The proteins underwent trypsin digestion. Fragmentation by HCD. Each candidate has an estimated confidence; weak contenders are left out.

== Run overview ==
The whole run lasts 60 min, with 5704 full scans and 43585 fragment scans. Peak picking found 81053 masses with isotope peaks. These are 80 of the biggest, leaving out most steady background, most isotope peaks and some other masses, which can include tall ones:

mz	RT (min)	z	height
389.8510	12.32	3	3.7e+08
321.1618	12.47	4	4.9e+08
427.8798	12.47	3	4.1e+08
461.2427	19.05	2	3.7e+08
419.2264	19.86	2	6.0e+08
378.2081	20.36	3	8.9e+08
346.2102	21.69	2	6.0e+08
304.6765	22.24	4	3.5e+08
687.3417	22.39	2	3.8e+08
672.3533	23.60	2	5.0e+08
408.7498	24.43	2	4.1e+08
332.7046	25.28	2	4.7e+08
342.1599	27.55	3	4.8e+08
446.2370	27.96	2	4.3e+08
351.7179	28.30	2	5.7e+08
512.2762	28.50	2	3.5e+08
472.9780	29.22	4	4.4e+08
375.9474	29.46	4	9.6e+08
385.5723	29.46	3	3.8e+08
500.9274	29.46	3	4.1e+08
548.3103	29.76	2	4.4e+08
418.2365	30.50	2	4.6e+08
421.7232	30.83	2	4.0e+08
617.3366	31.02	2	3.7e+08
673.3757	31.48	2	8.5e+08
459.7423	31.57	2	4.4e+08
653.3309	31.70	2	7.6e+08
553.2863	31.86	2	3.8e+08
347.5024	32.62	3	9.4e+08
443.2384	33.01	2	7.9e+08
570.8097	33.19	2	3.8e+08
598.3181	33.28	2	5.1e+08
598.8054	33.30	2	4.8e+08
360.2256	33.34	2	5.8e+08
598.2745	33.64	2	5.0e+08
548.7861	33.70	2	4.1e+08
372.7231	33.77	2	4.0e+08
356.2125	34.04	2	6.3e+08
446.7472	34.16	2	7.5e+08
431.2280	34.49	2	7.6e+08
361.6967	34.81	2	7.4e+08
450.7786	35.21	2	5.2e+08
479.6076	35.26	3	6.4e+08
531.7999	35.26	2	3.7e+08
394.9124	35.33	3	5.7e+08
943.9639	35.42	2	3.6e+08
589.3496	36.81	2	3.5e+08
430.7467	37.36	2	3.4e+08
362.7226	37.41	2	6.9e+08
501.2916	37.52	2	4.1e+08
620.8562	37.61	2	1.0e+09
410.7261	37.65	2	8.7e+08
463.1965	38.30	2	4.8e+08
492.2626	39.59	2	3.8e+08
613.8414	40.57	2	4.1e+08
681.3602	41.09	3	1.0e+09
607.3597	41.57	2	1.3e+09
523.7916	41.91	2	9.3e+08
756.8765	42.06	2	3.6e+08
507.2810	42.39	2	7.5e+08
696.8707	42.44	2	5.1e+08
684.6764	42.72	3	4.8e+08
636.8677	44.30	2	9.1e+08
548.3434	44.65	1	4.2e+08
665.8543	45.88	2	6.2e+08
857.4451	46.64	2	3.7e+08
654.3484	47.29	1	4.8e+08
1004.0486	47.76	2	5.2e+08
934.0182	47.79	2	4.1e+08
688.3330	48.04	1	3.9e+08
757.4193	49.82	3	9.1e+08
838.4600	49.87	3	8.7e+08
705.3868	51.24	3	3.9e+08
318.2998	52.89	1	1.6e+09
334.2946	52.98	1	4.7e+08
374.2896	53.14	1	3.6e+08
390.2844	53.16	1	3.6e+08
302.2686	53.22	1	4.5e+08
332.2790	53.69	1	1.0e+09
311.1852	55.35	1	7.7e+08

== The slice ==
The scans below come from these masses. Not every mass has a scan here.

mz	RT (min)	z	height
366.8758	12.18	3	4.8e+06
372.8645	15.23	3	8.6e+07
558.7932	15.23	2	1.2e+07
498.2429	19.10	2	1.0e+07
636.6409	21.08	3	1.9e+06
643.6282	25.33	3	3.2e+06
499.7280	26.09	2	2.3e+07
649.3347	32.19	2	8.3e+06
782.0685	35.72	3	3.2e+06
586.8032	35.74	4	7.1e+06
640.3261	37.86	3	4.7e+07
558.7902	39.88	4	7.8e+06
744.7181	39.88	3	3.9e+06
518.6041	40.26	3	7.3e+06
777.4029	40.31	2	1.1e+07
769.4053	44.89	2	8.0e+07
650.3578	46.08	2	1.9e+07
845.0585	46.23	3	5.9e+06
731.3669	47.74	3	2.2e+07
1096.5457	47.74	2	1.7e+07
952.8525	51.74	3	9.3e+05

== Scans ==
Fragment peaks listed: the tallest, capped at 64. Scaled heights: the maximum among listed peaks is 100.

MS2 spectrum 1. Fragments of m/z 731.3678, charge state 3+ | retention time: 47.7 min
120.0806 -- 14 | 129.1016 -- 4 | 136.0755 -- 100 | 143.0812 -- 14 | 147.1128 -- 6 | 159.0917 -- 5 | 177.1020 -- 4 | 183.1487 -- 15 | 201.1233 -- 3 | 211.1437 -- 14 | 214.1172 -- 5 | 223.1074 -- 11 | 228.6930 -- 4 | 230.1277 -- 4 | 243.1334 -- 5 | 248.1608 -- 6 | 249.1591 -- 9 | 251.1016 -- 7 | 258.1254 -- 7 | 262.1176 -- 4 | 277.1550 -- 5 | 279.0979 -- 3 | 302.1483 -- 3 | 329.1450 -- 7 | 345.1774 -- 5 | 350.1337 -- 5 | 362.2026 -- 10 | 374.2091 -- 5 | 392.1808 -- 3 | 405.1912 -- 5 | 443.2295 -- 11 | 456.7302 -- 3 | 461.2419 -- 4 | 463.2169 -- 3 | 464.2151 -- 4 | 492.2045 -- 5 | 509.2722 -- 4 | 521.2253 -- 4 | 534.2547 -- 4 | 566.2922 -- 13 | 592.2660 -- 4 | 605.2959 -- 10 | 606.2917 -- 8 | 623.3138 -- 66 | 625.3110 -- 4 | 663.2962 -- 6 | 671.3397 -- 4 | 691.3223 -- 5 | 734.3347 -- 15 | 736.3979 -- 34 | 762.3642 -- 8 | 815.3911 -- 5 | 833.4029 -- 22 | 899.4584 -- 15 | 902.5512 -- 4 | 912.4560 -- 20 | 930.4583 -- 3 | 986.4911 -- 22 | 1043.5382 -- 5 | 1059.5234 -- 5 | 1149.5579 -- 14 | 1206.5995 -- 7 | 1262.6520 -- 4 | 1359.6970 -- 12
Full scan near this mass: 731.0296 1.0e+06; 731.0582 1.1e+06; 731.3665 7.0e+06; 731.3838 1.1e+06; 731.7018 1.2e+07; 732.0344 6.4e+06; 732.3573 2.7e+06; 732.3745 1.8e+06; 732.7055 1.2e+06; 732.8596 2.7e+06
Proposed peptides:
- AAADYLEVPLYSYLGGFNTK 0.99
What each peak is: 147.1128 = y1, 248.1608 = y2, 362.2026 = y3, 509.2722 = y4, 566.2922 = y5, 623.3138 = y6, 736.3979 = y7, 899.4584 = y8, 986.4911 = y9, 1149.5579 = y10, 1262.6520 = y11, 1359.6970 = y12, 143.0812 = b2, 214.1172 = b3, 329.1450 = b4, 492.2045 = b5, 605.2959 = b6, 734.3347 = b7, 833.4029 = b8, 930.4583 = b9, 1043.5382 = b10, 1206.5995 = b11, 129.1016 = y1-H2O, 345.1774 = y3-NH3, 606.2917 = y6-NH3, 671.3397 = y12-H2O²⁺, 815.3911 = b8-H2O, 464.2151 = a5, 183.1487 = int. PL-CO, 211.1437 = int. PL, 223.1074 = int. YS-CO, 243.1334 = int. LE, 249.1591 = int. YL-CO, 251.1016 = int. YS, 262.1176 = int. FN, 277.1550 = int. YL, 279.0979 = int. DY, 350.1337 = int. ADY, 374.2091 = int. PLY, 392.1808 = int. DYL, 461.2419 = int. PLYS, 463.2169 = int. ADYL, 521.2253 = int. DYLE, 120.0806 = Imm-F, 136.0755 = Imm-Y

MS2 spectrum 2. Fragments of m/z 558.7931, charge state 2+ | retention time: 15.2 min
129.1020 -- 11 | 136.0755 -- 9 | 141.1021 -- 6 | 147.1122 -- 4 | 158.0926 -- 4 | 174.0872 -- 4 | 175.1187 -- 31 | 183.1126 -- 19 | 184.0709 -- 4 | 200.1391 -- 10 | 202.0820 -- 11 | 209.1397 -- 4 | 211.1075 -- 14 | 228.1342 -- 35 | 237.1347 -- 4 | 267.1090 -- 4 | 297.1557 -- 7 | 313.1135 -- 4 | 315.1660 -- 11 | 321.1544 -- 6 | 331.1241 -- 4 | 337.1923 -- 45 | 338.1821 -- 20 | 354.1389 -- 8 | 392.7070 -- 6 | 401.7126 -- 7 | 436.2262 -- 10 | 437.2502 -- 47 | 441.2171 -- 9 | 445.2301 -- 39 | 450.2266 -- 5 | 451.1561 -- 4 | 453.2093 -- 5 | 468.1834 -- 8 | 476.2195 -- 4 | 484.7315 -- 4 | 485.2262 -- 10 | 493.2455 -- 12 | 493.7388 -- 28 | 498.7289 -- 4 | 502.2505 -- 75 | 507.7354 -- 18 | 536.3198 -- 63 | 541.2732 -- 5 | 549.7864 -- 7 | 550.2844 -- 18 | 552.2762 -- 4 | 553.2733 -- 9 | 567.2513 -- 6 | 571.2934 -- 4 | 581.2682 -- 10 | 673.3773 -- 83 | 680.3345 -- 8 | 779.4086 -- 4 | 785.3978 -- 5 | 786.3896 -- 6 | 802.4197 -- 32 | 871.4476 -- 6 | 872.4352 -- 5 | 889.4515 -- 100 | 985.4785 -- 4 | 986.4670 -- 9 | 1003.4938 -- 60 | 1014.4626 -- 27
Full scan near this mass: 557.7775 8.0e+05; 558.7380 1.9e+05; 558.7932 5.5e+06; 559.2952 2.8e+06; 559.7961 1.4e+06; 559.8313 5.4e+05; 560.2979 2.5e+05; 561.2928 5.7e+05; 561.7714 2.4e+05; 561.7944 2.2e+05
Proposed peptides:
- LNSEHVVYR 0.99
What each peak is: 175.1187 = y1, 338.1821 = y2, 437.2502 = y3, 536.3198 = y4, 673.3773 = y5, 337.1923 = y5²⁺, 802.4197 = y6, 401.7126 = y6²⁺, 889.4515 = y7, 445.2301 = y7²⁺, 1003.4938 = y8, 502.2505 = y8²⁺, 228.1342 = b2, 315.1660 = b3, 581.2682 = b5, 680.3345 = b6, 779.4086 = b7, 158.0926 = y1-NH3, 321.1544 = y2-NH3, 785.3978 = y6-NH3, 392.7070 = y6-H2O²⁺, 871.4476 = y7-H2O, 436.2262 = y7-H2O²⁺, 985.4785 = y8-H2O, 986.4670 = y8-NH3, 493.2455 = y8-H2O²⁺, 493.7388 = y8-NH3²⁺, 211.1075 = b2-NH3, 297.1557 = b3-H2O, 200.1391 = a2, 553.2733 = a5, 549.7864 = precursor-H2O²⁺, 550.2844 = precursor-NH3²⁺, 174.0872 = int. NS-CO, 184.0709 = int. NS-H2O, 202.0820 = int. NS, 209.1397 = int. HV-CO, 237.1347 = int. HV, 267.1090 = int. EH, 313.1135 = int. NSE-H2O, 331.1241 = int. NSE, 354.1389 = int. SEH, 453.2093 = int. SEHV, 468.1834 = int. NSEH, 136.0755 = Imm-Y

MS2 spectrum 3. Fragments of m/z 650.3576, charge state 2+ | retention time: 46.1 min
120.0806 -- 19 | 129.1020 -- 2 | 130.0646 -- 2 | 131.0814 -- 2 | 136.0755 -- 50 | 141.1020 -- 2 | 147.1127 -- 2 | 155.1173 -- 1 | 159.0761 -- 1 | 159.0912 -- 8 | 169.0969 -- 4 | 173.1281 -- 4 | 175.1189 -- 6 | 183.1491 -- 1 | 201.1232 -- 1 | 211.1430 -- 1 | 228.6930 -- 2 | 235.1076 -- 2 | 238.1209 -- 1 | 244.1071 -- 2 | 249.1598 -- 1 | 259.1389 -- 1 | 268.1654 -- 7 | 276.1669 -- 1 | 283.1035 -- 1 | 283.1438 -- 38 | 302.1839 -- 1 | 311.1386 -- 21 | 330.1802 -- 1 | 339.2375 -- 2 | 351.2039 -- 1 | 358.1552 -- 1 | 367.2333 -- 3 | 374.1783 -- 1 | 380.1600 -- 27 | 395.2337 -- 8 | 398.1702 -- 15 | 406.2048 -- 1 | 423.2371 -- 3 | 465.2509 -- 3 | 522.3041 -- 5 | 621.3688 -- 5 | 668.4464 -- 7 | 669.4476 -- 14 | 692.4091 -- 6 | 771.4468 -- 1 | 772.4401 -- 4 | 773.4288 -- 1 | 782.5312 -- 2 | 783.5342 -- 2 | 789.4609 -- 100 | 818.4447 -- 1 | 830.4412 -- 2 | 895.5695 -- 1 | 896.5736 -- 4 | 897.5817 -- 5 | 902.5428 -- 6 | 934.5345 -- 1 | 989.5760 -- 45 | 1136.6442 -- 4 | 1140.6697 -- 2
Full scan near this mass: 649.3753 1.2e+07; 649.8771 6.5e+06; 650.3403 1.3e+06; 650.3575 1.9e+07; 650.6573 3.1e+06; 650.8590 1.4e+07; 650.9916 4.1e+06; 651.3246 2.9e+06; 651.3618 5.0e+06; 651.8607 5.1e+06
Proposed peptides:
- YFSLPAVVFTR 0.99
What each peak is: 175.1189 = y1, 276.1669 = y2, 423.2371 = y3, 522.3041 = y4, 621.3688 = y5, 692.4091 = y6, 789.4609 = y7, 395.2337 = y7²⁺, 902.5428 = y8, 989.5760 = y9, 1136.6442 = y10, 311.1386 = b2, 398.1702 = b3, 259.1389 = y2-NH3, 406.2048 = y3-NH3, 302.1839 = y5-H2O²⁺, 771.4468 = y7-H2O, 772.4401 = y7-NH3, 380.1600 = b3-H2O, 283.1438 = a2, 141.1020 = int. PA-CO, 169.0969 = int. PA, 173.1281 = int. SL-CO, 183.1491 = int. LP-CO, 201.1232 = int. SL, 211.1430 = int. LP, 235.1076 = int. FS, 268.1654 = int. PAV, 367.2333 = int. PAVV, 120.0806 = Imm-F, 136.0755 = Imm-Y

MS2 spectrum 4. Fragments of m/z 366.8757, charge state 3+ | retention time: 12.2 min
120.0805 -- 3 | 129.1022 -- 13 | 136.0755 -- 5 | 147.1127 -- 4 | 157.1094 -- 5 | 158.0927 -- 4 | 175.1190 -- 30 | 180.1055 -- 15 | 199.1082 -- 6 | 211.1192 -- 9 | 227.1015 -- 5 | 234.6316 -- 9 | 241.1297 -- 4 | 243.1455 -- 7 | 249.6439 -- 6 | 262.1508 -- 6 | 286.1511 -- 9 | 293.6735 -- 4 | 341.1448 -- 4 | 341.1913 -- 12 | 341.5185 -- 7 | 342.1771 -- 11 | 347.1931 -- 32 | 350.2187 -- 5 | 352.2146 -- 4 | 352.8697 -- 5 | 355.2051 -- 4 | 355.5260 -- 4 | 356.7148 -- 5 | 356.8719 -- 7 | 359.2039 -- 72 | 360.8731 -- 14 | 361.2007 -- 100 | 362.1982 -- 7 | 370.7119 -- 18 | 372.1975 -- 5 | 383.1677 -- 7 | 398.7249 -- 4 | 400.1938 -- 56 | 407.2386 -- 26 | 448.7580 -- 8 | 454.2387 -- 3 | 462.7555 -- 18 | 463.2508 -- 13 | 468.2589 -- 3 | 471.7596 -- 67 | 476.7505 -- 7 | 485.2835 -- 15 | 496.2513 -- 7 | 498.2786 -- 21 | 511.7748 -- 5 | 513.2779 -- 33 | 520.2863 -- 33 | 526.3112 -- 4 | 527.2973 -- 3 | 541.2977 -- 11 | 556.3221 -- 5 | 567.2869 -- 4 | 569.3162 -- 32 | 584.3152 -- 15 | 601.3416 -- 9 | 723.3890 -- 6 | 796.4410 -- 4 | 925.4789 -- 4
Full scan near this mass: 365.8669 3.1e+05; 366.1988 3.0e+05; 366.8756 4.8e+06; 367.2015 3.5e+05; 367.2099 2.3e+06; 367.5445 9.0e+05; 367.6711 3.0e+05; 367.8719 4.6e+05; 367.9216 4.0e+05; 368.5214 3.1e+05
Proposed peptides:
- RENIARPSR 0.99
What each peak is: 175.1190 = y1, 262.1508 = y2, 359.2039 = y3, 180.1055 = y3²⁺, 293.6735 = y5²⁺, 350.2187 = y6²⁺, 407.2386 = y7²⁺, 471.7596 = y8²⁺, 286.1511 = b2, 400.1938 = b3, 513.2779 = b4, 584.3152 = b5, 370.7119 = b6²⁺, 462.7555 = b8²⁺, 157.1094 = y1-H2O, 158.0927 = y1-NH3, 341.1913 = y3-H2O, 342.1771 = y3-NH3, 498.2786 = y4-NH3, 249.6439 = y4-NH3²⁺, 569.3162 = y5-NH3, 796.4410 = y7-NH3, 398.7249 = y7-NH3²⁺, 925.4789 = y8-NH3, 463.2508 = y8-NH3²⁺, 383.1677 = b3-NH3, 496.2513 = b4-NH3, 567.2869 = b5-NH3, 723.3890 = b6-NH3, 362.1982 = b6-NH3²⁺, 454.2387 = b8-NH3²⁺, 372.1975 = a3, 485.2835 = a4, 556.3221 = a5, 360.8731 = precursor-H2O³⁺, 361.2007 = precursor-NH3³⁺

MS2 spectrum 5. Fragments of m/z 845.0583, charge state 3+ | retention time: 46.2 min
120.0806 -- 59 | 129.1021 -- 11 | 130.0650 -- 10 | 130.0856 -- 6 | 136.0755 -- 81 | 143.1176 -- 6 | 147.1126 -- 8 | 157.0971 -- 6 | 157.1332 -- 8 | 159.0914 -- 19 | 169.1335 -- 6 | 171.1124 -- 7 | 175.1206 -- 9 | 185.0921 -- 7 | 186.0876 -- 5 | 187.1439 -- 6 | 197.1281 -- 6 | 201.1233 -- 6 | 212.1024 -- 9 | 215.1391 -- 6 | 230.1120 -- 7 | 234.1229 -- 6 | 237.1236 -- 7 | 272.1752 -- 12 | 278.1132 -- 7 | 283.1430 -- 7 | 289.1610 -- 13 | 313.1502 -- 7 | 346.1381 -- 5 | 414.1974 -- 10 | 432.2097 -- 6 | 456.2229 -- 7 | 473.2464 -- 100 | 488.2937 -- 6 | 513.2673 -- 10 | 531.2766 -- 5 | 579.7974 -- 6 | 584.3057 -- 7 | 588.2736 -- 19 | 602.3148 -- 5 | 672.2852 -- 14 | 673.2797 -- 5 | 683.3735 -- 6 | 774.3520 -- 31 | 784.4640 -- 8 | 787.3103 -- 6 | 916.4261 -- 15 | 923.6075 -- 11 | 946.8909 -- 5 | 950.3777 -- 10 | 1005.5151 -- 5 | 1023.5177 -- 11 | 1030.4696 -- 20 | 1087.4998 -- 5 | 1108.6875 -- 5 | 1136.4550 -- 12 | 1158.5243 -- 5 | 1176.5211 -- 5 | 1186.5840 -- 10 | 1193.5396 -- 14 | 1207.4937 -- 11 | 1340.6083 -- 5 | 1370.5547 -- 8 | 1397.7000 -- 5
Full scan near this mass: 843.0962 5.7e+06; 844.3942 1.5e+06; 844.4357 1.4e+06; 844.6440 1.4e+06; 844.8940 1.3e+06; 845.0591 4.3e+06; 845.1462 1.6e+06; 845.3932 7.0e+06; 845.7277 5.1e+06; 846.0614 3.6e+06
Proposed peptides:
- TTQTVAVEFDTFYNAAWDPSNR 0.99
What each peak is: 175.1206 = y1, 289.1610 = y2, 473.2464 = y4, 237.1236 = y4²⁺, 588.2736 = y5, 774.3520 = y6, 916.4261 = y8, 1030.4696 = y9, 1193.5396 = y10, 1340.6083 = y11, 432.2097 = b4, 531.2766 = b5, 602.3148 = b6, 456.2229 = y4-NH3, 185.0921 = b2-H2O, 313.1502 = b3-H2O, 414.1974 = b4-H2O, 513.2673 = b5-H2O, 584.3057 = b6-H2O, 683.3735 = b7-H2O, 143.1176 = int. VA-CO, 171.1124 = int. VA, 186.0876 = int. NA, 201.1233 = int. TV, 212.1024 = int. TQ-H2O, 230.1120 = int. TQ, 278.1132 = int. YN, 120.0806 = Imm-F, 136.0755 = Imm-Y, 159.0914 = Imm-W

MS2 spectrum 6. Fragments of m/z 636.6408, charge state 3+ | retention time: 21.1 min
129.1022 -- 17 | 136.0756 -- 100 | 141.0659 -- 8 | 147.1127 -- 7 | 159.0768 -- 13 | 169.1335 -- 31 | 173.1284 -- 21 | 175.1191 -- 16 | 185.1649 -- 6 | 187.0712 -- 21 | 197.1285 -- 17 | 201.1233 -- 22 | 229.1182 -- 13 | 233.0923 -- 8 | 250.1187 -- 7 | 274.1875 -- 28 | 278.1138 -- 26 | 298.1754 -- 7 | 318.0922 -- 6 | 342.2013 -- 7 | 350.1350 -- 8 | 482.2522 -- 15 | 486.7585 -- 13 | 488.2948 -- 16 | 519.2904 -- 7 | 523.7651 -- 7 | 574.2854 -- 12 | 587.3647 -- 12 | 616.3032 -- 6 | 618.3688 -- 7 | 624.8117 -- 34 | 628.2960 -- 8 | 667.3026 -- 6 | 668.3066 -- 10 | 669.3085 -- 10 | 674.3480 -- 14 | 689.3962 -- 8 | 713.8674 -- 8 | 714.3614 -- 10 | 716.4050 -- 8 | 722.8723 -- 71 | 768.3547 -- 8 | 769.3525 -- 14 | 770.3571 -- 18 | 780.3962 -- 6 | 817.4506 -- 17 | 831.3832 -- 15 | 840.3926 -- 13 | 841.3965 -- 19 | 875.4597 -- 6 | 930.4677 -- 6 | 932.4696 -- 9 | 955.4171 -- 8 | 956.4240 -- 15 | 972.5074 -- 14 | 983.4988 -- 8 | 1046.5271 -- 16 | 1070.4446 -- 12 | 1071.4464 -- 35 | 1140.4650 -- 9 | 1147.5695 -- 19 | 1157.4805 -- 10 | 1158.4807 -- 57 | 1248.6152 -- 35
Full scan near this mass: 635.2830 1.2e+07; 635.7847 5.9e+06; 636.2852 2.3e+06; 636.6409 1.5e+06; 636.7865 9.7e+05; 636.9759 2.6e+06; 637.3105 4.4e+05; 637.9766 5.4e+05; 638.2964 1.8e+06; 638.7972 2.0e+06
Proposed peptides:
- GEYNPVTTNDTEVGKQR 0.99
What each peak is: 175.1191 = y1, 488.2948 = y4, 587.3647 = y5, 716.4050 = y6, 817.4506 = y7, 932.4696 = y8, 1046.5271 = y9, 523.7651 = y9²⁺, 1147.5695 = y10, 574.2854 = y10²⁺, 1248.6152 = y11, 624.8117 = y11²⁺, 674.3480 = y12²⁺, 722.8723 = y13²⁺, 187.0712 = b2, 350.1350 = b3, 616.3032 = y11-NH3²⁺, 713.8674 = y13-H2O²⁺, 714.3614 = y13-NH3²⁺, 159.0768 = a2, 169.1335 = int. PV-CO, 173.1284 = int. VT-CO, 197.1285 = int. PV, 201.1233 = int. VT, 229.1182 = int. EV, 250.1187 = int. YN-CO, 278.1138 = int. YN, 298.1754 = int. PVT, 628.2960 = int. PVTTND, 136.0756 = Imm-Y

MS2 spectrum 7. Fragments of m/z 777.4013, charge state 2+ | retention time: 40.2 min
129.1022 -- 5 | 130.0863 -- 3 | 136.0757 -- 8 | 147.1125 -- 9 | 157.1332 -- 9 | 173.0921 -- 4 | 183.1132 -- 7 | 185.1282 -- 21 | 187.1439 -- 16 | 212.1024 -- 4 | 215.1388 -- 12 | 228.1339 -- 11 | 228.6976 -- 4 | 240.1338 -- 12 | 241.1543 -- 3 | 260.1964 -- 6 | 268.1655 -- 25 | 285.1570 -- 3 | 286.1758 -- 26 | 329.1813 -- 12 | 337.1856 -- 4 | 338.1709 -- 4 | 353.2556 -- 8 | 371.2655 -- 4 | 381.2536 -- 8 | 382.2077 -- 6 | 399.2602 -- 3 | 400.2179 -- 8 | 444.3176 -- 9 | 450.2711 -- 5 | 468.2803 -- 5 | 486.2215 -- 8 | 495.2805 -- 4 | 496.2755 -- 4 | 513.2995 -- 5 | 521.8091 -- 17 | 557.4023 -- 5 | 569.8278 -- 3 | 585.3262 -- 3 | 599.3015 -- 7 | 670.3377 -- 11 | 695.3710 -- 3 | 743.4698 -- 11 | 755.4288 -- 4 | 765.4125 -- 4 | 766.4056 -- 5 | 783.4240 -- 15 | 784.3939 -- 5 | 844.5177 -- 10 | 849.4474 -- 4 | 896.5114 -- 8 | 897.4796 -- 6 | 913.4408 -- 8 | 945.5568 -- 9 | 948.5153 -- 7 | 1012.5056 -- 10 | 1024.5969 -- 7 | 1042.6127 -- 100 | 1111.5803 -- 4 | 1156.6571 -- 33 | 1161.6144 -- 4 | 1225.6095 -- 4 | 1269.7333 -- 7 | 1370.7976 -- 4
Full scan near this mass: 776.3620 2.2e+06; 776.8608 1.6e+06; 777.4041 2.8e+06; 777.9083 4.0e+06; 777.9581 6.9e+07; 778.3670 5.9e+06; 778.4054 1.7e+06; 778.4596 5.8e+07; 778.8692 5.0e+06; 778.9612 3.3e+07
Proposed peptides:
- GTVANVVM(+15.99)ASLNAYK 0.90
What each peak is: 147.1125 = y1, 695.3710 = y6, 766.4056 = y7, 913.4408 = y8, 1012.5056 = y9, 1111.5803 = y10, 1225.6095 = y11, 329.1813 = b4, 129.1022 = y1-H2O, 130.0863 = y1-NH3, 849.4474 = y8-CH4SO, 948.5153 = y9-CH4SO, 240.1338 = b3-H2O, 136.0757 = Imm-Y

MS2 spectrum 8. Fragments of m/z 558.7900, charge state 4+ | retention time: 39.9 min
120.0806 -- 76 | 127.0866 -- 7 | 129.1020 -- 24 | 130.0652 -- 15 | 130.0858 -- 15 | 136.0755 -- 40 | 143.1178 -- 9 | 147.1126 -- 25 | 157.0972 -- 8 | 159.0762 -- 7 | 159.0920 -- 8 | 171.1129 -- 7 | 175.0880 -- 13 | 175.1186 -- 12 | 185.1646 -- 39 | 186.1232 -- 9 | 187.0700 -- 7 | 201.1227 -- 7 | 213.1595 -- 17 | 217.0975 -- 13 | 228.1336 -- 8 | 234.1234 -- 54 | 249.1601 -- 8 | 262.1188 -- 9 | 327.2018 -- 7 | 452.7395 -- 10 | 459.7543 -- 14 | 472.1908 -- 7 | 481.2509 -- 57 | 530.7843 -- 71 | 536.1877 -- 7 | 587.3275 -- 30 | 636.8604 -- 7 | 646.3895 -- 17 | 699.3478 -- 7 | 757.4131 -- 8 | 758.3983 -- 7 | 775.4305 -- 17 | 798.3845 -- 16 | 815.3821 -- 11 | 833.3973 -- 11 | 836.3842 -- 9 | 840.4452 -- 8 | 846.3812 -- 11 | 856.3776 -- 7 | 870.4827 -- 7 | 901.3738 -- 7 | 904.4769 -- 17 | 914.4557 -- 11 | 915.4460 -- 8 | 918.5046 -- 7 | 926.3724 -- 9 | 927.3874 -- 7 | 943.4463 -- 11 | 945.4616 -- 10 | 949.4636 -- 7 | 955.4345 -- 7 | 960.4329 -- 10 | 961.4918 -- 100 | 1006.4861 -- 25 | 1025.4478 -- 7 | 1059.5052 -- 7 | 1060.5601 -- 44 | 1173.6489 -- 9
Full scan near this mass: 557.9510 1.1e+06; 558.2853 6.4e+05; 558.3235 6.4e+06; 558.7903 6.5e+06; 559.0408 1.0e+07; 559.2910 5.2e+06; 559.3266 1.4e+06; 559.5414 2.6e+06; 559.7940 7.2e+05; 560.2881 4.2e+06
Proposed peptides:
- NFGNHYLNVLVGEETRLEK 0.99
What each peak is: 147.1126 = y1, 646.3895 = y5, 775.4305 = y6, 904.4769 = y7, 452.7395 = y7²⁺, 961.4918 = y8, 481.2509 = y8²⁺, 1060.5601 = y9, 530.7843 = y9²⁺, 1173.6489 = y10, 587.3275 = y10²⁺, 636.8604 = y11²⁺, 262.1188 = b2, 846.3812 = b7, 960.4329 = b8, 1059.5052 = b9, 129.1020 = y1-H2O, 130.0858 = y1-NH3, 757.4131 = y6-H2O, 758.3983 = y6-NH3, 234.1234 = a2, 157.0972 = int. VG, 159.0762 = int. GE-CO, 185.1646 = int. VL-CO, 187.0700 = int. GE, 213.1595 = int. VL, 228.1336 = int. LN, 327.2018 = int. LNV, 472.1908 = int. GNHY, 120.0806 = Imm-F, 136.0755 = Imm-Y

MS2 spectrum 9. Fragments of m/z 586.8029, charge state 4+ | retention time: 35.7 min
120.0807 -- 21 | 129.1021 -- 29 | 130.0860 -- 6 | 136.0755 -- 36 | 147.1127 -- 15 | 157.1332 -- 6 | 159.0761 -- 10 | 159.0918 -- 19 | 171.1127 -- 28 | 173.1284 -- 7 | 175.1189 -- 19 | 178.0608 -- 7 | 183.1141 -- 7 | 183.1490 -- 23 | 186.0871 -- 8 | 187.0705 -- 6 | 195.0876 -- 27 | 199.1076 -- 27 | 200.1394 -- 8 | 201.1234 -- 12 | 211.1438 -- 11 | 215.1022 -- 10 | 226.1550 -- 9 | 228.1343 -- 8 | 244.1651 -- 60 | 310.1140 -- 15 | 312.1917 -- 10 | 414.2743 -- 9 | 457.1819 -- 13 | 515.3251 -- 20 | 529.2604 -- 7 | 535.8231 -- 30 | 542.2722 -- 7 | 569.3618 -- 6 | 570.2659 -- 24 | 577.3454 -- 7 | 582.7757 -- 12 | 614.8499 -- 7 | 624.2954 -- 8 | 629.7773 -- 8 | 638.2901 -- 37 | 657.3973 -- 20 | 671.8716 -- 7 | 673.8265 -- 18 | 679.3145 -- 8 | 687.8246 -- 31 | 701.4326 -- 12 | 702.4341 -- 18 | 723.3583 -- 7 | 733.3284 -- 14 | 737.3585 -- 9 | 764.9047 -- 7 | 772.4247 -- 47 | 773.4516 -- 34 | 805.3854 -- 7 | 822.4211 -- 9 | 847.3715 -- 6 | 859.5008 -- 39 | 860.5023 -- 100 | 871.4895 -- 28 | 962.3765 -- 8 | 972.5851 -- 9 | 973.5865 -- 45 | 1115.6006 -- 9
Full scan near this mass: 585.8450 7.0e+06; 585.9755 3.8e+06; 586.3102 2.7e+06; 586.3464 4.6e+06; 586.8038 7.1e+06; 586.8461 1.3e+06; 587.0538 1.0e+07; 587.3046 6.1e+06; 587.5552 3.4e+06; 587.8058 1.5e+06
Proposed peptides:
- GHDFLYNDKGQVVVDAATGLPK 0.99
What each peak is: 147.1127 = y1, 244.1651 = y2, 414.2743 = y4, 657.3973 = y7, 772.4247 = y8, 871.4895 = y9, 195.0876 = b2, 310.1140 = b3, 457.1819 = b4, 570.2659 = b5, 733.3284 = b6, 847.3715 = b7, 638.2901 = b11²⁺, 687.8246 = b12²⁺, 737.3585 = b13²⁺, 129.1021 = y1-H2O, 130.0860 = y1-NH3, 226.1550 = y2-H2O, 629.7773 = b11-NH3²⁺, 679.3145 = b12-NH3²⁺, 542.2722 = a5, 159.0761 = int. TG, 171.1127 = int. GL, 183.1490 = int. LP-CO, 186.0871 = int. GQ, 187.0705 = int. DA, 200.1394 = int. QV-CO, 211.1438 = int. LP, 215.1022 = int. VD, 228.1343 = int. QV, 120.0807 = Imm-F, 136.0755 = Imm-Y

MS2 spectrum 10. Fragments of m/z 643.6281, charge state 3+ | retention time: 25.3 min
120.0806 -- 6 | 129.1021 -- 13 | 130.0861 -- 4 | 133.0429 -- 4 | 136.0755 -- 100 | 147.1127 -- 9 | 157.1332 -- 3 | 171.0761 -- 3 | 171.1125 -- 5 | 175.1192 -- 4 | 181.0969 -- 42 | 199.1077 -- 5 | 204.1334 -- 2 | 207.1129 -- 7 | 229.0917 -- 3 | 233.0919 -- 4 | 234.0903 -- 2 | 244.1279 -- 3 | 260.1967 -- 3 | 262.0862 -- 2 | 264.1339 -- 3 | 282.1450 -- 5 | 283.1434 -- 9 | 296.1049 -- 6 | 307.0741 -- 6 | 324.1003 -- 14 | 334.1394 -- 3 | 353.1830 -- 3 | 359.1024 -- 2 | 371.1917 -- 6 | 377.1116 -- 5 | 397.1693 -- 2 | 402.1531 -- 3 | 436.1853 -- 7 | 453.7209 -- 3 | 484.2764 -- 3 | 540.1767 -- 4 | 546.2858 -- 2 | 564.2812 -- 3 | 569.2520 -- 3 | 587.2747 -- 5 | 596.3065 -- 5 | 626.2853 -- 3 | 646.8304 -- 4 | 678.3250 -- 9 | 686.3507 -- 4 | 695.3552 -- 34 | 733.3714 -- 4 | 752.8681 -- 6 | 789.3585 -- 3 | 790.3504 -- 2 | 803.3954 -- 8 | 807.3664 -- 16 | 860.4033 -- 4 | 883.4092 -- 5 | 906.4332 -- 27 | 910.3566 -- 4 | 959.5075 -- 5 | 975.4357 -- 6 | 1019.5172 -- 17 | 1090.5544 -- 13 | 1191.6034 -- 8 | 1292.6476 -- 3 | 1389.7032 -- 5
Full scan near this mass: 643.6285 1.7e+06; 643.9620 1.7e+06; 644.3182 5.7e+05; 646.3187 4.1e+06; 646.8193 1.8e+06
Proposed peptides:
- YC(+57.02)TDPTTAIVENKC(+57.02)EK 0.99
What each peak is: 147.1127 = y1, 436.1853 = y3, 564.2812 = y4, 678.3250 = y5, 807.3664 = y6, 906.4332 = y7, 453.7209 = y7²⁺, 1019.5172 = y8, 1090.5544 = y9, 1191.6034 = y10, 596.3065 = y10²⁺, 1292.6476 = y11, 646.8304 = y11²⁺, 1389.7032 = y12, 695.3552 = y12²⁺, 752.8681 = y13²⁺, 803.3954 = y14²⁺, 883.4092 = y15²⁺, 324.1003 = b2, 540.1767 = b4, 910.3566 = b8, 129.1021 = y1-H2O, 130.0861 = y1-NH3, 789.3585 = y6-H2O, 686.3507 = y12-H2O²⁺, 296.1049 = a2, 171.1125 = int. PT-CO, 181.0969 = int. PT-H2O, 199.1077 = int. PT, 234.0903 = int. C(+57.02)T-CO, 262.0862 = int. C(+57.02)T, 359.1024 = int. C(+57.02)TD-H2O, 371.1917 = int. PTTA, 377.1116 = int. C(+57.02)TD, 484.2764 = int. PTTAI, 133.0429 = Imm-C(cam), 136.0755 = Imm-Y

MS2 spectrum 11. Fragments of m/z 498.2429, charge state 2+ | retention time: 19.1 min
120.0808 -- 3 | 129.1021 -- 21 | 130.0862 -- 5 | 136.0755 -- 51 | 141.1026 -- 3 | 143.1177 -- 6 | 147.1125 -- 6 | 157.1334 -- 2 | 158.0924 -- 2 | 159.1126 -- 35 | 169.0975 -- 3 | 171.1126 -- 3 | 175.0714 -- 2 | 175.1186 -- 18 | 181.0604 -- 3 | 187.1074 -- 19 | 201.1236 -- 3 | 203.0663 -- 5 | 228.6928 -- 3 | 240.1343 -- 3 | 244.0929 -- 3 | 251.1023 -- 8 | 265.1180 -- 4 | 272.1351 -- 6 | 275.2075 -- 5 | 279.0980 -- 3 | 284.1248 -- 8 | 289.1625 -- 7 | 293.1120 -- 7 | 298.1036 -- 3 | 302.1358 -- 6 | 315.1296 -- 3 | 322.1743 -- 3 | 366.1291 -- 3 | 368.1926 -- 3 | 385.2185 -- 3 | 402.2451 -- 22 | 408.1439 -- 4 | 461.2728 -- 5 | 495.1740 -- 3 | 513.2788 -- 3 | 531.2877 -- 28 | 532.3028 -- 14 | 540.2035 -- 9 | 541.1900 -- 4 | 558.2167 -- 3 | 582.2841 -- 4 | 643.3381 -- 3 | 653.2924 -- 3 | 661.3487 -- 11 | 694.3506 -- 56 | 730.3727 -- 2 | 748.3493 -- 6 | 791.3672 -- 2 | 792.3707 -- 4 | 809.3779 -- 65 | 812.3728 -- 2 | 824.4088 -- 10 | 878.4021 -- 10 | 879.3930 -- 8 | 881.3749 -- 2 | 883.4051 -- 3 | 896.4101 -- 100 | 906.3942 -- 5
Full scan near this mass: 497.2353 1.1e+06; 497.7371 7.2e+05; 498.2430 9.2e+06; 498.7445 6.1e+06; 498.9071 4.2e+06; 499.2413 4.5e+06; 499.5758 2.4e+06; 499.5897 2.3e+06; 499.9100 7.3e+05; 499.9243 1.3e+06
Proposed peptides:
- VSDYELNR 0.99
What each peak is: 175.1186 = y1, 289.1625 = y2, 402.2451 = y3, 531.2877 = y4, 694.3506 = y5, 809.3779 = y6, 896.4101 = y7, 187.1074 = b2, 302.1358 = b3, 158.0924 = y1-NH3, 272.1351 = y2-NH3, 385.2185 = y3-NH3, 513.2788 = y4-H2O, 791.3672 = y6-H2O, 878.4021 = y7-H2O, 169.0975 = b2-H2O, 284.1248 = b3-H2O, 159.1126 = a2, 175.0714 = int. SD-CO, 203.0663 = int. SD, 251.1023 = int. DY-CO, 265.1180 = int. YE-CO, 279.0980 = int. DY, 293.1120 = int. YE, 366.1291 = int. SDY, 495.1740 = int. SDYE, 136.0755 = Imm-Y

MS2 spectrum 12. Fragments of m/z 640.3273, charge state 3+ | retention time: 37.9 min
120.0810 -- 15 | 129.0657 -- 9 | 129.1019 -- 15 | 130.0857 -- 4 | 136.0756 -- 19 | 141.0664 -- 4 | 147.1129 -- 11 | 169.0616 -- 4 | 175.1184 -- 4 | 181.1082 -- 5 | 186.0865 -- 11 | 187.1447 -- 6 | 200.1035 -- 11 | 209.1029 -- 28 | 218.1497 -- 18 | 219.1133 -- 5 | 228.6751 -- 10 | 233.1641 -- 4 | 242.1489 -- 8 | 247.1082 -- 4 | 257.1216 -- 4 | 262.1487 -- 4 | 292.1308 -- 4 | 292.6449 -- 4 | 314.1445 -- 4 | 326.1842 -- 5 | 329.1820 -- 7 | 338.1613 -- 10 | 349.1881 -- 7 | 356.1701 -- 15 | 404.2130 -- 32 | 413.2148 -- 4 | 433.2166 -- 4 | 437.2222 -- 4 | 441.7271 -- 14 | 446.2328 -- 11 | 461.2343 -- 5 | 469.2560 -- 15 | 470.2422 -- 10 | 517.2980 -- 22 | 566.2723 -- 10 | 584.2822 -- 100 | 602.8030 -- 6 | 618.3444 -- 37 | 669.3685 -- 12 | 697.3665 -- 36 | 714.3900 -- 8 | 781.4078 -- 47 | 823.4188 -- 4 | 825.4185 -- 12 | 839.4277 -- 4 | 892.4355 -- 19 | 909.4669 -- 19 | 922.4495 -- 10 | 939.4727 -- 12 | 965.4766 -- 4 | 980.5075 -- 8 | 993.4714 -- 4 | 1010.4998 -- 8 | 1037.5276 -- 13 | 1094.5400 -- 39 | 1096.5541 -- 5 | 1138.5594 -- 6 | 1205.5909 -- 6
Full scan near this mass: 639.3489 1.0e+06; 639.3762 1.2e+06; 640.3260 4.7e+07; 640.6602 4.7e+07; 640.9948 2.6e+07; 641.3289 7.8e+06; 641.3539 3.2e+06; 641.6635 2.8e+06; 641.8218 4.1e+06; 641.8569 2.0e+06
Proposed peptides:
- HAFLDIQGGAQYTLGEAK 0.50
- HAFLDLQGGAQYTLGEAK 0.50
What each peak is, assuming the first: 147.1129 = y1, 218.1497 = y2, 404.2130 = y4, 517.2980 = y5, 618.3444 = y6, 781.4078 = y7, 909.4669 = y8, 980.5075 = y9, 1037.5276 = y10, 1094.5400 = y11, 209.1029 = b2, 356.1701 = b3, 469.2560 = b4, 584.2822 = b5, 292.6449 = b5²⁺, 697.3665 = b6, 349.1881 = b6²⁺, 825.4185 = b7, 413.2148 = b7²⁺, 441.7271 = b8²⁺, 939.4727 = b9, 470.2422 = b9²⁺, 1010.4998 = b10, 1138.5594 = b11, 129.1019 = y1-H2O, 130.0857 = y1-NH3, 329.1820 = y3-H2O, 892.4355 = y8-NH3, 446.2328 = y8-H2O²⁺, 602.8030 = y12-H2O²⁺, 338.1613 = b3-H2O, 566.2723 = b5-H2O, 433.2166 = b8-NH3²⁺, 922.4495 = b9-NH3, 461.2343 = b9-H2O²⁺, 993.4714 = b10-NH3, 181.1082 = a2, 669.3685 = a6, 129.0657 = int. GA, 186.0865 = int. QG, 200.1035 = int. AQ, 219.1133 = int. AF, 242.1489 = int. IQ, 292.1308 = int. QY, 314.1445 = int. QGGA, 120.0810 = Imm-F, 136.0756 = Imm-Y

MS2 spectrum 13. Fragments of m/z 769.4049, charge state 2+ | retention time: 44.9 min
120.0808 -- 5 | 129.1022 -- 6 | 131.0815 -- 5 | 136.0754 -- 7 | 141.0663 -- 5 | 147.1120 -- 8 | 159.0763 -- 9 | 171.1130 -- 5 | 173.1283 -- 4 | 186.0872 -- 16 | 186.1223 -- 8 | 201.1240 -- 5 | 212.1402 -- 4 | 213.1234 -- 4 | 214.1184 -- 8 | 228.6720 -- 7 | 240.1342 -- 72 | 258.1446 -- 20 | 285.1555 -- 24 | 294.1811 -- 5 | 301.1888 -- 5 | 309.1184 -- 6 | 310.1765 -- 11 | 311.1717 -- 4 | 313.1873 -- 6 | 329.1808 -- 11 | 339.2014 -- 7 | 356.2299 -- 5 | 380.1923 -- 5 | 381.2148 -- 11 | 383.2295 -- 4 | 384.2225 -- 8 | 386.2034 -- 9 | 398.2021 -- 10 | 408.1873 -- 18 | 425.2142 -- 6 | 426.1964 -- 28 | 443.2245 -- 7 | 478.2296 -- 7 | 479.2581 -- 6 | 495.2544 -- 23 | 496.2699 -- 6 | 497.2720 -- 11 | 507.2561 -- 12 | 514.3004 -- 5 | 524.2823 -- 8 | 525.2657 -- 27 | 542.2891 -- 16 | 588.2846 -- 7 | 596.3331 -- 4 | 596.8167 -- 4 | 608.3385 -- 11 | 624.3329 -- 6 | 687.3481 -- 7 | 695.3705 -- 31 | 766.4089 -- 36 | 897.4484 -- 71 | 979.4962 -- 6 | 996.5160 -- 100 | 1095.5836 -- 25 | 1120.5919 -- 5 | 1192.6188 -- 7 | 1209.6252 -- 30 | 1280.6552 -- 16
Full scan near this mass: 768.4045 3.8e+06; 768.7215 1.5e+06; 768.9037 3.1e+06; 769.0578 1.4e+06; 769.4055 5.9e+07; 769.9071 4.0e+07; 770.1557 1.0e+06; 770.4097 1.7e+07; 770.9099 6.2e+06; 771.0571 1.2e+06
Compared with scan 7, the neutral mass is about 15.99 Da lighter. The peaks in common include that scan's b4, y1, y6 and y7. Moved by the same mass: that scan's y8 to 897.4484, y9 to 996.5160, y10 to 1095.5836, y11 to 1209.6252.
Proposed peptides:
- GTVANVVMASLNAYK 0.99
What each peak is: 147.1120 = y1, 310.1765 = y2, 381.2148 = y3, 495.2544 = y4, 608.3385 = y5, 695.3705 = y6, 766.4089 = y7, 897.4484 = y8, 996.5160 = y9, 1095.5836 = y10, 1209.6252 = y11, 1280.6552 = y12, 159.0763 = b2, 258.1446 = b3, 329.1808 = b4, 443.2245 = b5, 542.2891 = b6, 129.1022 = y1-H2O, 478.2296 = y4-NH3, 979.4962 = y9-NH3, 141.0663 = b2-H2O, 240.1342 = b3-H2O, 311.1717 = b4-H2O, 425.2142 = b5-H2O, 426.1964 = b5-NH3, 524.2823 = b6-H2O, 525.2657 = b6-NH3, 624.3329 = b7-NH3, 131.0815 = a2, 301.1888 = a4, 514.3004 = a6, 171.1130 = int. VA, 173.1283 = int. TV-CO, 186.0872 = int. AN, 186.1223 = int. NV-CO, 201.1240 = int. TV, 214.1184 = int. NV, 285.1555 = int. VAN, 313.1873 = int. NVV, 384.2225 = int. VANV, 386.2034 = int. TVAN, 136.0754 = Imm-Y

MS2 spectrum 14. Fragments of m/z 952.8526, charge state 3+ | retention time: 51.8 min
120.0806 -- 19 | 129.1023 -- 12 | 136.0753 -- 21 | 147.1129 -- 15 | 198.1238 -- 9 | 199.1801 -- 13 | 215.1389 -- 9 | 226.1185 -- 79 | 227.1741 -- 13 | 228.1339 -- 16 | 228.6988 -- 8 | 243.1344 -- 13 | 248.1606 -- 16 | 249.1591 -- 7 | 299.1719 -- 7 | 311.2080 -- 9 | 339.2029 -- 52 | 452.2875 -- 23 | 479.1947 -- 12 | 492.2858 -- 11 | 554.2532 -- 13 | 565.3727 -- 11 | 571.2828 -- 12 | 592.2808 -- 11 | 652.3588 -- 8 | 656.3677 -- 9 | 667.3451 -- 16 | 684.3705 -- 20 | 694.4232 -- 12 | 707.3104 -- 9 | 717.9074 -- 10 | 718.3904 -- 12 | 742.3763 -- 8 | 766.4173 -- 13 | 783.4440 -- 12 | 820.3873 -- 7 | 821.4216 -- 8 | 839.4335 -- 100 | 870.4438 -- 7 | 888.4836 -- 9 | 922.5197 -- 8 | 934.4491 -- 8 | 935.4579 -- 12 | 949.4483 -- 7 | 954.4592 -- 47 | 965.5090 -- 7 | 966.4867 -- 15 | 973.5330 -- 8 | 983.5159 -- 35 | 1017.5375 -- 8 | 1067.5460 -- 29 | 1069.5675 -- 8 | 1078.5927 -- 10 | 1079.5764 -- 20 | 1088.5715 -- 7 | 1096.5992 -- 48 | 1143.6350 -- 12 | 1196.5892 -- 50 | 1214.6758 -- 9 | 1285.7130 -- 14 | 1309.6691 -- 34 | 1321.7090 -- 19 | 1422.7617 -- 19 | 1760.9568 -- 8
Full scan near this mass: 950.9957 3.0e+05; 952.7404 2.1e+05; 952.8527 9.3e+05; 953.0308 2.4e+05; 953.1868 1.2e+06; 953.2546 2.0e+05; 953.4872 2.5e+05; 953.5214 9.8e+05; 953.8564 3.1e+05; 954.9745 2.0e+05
Proposed peptides:
- INATGNIVAEIPQILIELDPSYMITK 0.99
What each peak is: 147.1129 = y1, 248.1606 = y2, 492.2858 = y4, 742.3763 = y6, 839.4335 = y7, 954.4592 = y8, 1067.5460 = y9, 1196.5892 = y10, 1309.6691 = y11, 1422.7617 = y12, 1760.9568 = y15, 1143.6350 = y20²⁺, 228.1339 = b2, 299.1719 = b3, 571.2828 = b6, 684.3705 = b7, 783.4440 = b8, 983.5159 = b10, 1096.5992 = b11, 1321.7090 = b13, 129.1023 = y1-H2O, 821.4216 = y7-H2O, 554.2532 = b6-NH3, 667.3451 = b7-NH3, 766.4173 = b8-NH3, 965.5090 = b10-H2O, 966.4867 = b10-NH3, 1078.5927 = b11-H2O, 1079.5764 = b11-NH3, 198.1238 = int. PQ-CO, 199.1801 = int. IL-CO, 215.1389 = int. IT, 226.1185 = int. PQ, 227.1741 = int. IL, 243.1344 = int. EI, 339.2029 = int. IPQ, 452.2875 = int. IPQI, 479.1947 = int. PSYM, 565.3727 = int. PQILI, 592.2808 = int. PSYMI, 136.0753 = Imm-Y

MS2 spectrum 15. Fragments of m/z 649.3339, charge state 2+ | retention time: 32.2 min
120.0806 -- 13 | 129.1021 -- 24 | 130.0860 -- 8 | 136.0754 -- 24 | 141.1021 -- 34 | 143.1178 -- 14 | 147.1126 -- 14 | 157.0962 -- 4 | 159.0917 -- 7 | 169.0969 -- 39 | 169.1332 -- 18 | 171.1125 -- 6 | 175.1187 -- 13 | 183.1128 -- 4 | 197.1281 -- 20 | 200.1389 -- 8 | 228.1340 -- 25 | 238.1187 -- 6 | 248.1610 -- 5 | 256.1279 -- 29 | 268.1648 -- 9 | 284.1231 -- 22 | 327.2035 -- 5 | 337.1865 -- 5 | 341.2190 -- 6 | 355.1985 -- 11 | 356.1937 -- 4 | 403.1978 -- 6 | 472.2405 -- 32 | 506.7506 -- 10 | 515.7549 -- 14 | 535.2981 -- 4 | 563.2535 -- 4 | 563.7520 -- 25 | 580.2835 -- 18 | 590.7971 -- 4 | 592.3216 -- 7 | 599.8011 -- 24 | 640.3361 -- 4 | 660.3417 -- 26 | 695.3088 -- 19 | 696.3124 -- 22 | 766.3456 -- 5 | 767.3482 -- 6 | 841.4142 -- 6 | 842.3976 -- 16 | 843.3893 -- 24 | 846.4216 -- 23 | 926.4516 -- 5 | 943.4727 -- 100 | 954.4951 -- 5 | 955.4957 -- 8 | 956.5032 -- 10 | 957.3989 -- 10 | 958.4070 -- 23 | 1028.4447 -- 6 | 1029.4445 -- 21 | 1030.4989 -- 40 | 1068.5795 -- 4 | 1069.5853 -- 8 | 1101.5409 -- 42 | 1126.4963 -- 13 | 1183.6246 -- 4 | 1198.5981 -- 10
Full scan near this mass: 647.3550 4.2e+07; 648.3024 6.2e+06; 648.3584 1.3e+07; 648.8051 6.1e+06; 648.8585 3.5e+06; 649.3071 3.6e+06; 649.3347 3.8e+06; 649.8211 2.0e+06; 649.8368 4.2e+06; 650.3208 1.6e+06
Proposed peptides:
- VPASPWGNNSLR 0.99
What each peak is: 175.1187 = y1, 660.3417 = y6, 846.4216 = y7, 943.4727 = y8, 472.2405 = y8²⁺, 1030.4989 = y9, 515.7549 = y9²⁺, 1101.5409 = y10, 1198.5981 = y11, 599.8011 = y11²⁺, 197.1281 = b2, 268.1648 = b3, 355.1985 = b4, 926.4516 = y8-NH3, 506.7506 = y9-H2O²⁺, 590.7971 = y11-H2O²⁺, 337.1865 = b4-H2O, 169.1332 = a2, 327.2035 = a4, 640.3361 = precursor-H2O²⁺, 141.1021 = int. PA-CO, 169.0969 = int. PA, 238.1187 = int. PAS-H2O, 256.1279 = int. PAS, 159.0917 = Imm-W

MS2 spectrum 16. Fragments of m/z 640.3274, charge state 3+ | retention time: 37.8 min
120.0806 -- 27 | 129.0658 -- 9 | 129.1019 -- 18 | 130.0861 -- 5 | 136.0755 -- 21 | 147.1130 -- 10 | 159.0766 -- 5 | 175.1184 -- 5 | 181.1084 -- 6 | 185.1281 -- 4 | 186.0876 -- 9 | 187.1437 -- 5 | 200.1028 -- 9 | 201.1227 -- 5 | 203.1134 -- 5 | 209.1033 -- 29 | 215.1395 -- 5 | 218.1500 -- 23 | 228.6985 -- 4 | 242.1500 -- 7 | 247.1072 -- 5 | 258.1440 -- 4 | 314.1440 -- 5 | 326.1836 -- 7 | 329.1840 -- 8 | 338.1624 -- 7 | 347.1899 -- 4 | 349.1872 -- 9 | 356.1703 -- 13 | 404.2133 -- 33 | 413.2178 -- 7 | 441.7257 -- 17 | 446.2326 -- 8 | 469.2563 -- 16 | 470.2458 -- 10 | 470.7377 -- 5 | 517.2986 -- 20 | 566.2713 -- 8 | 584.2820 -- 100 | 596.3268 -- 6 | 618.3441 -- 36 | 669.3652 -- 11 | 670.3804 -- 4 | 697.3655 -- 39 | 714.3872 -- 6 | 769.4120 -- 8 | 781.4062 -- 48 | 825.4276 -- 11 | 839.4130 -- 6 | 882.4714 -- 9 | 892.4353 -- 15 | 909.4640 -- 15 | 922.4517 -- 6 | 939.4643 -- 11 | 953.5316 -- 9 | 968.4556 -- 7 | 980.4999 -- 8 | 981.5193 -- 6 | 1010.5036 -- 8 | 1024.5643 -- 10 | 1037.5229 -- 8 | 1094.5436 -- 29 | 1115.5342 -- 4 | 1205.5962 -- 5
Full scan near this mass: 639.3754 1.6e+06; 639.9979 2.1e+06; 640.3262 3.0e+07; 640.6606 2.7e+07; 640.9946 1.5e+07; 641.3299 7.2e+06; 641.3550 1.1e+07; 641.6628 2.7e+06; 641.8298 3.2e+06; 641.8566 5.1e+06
Proposed peptides:
- HAFLDIQGGAQYTLGEAK 0.50
- HAFLDLQGGAQYTLGEAK 0.50
What each peak is, assuming the first: 147.1130 = y1, 218.1500 = y2, 347.1899 = y3, 404.2133 = y4, 517.2986 = y5, 618.3441 = y6, 781.4062 = y7, 909.4640 = y8, 980.4999 = y9, 1037.5229 = y10, 1094.5436 = y11, 209.1033 = b2, 356.1703 = b3, 469.2563 = b4, 584.2820 = b5, 697.3655 = b6, 349.1872 = b6²⁺, 825.4276 = b7, 413.2178 = b7²⁺, 441.7257 = b8²⁺, 939.4643 = b9, 1010.5036 = b10, 129.1019 = y1-H2O, 130.0861 = y1-NH3, 201.1227 = y2-NH3, 329.1840 = y3-H2O, 892.4353 = y8-NH3, 446.2326 = y8-H2O²⁺, 338.1624 = b3-H2O, 566.2713 = b5-H2O, 922.4517 = b9-NH3, 181.1084 = a2, 129.0658 = int. GA, 186.0876 = int. QG, 187.1437 = int. TL-CO, 200.1028 = int. AQ, 215.1395 = int. TL, 242.1500 = int. IQ, 314.1440 = int. QGGA, 120.0806 = Imm-F, 136.0755 = Imm-Y

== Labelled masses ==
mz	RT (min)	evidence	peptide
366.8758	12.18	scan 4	RENIARPSR
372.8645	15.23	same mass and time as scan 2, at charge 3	LNSEHVVYR
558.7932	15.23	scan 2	LNSEHVVYR
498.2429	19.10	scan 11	VSDYELNR
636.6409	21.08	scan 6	GEYNPVTTNDTEVGKQR
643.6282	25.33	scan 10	YC(+57.02)TDPTTAIVENKC(+57.02)EK
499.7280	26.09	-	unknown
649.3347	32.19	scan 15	VPASPWGNNSLR
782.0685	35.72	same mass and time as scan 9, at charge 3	GHDFLYNDKGQVVVDAATGLPK
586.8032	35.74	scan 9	GHDFLYNDKGQVVVDAATGLPK
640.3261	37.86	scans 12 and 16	HAFLDIQGGAQYTLGEAK (I or L uncertain)
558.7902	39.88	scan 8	NFGNHYLNVLVGEETRLEK
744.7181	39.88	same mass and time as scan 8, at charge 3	NFGNHYLNVLVGEETRLEK
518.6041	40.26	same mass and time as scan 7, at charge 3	GTVANVVM(+15.99)ASLNAYK
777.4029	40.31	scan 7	GTVANVVM(+15.99)ASLNAYK
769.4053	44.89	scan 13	GTVANVVMASLNAYK
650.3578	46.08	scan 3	YFSLPAVVFTR
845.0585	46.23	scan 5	TTQTVAVEFDTFYNAAWDPSNR
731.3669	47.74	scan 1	AAADYLEVPLYSYLGGFNTK
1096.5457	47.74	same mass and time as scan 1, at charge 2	AAADYLEVPLYSYLGGFNTK
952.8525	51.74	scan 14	INATGNIVAEIPQILIELDPSYMITK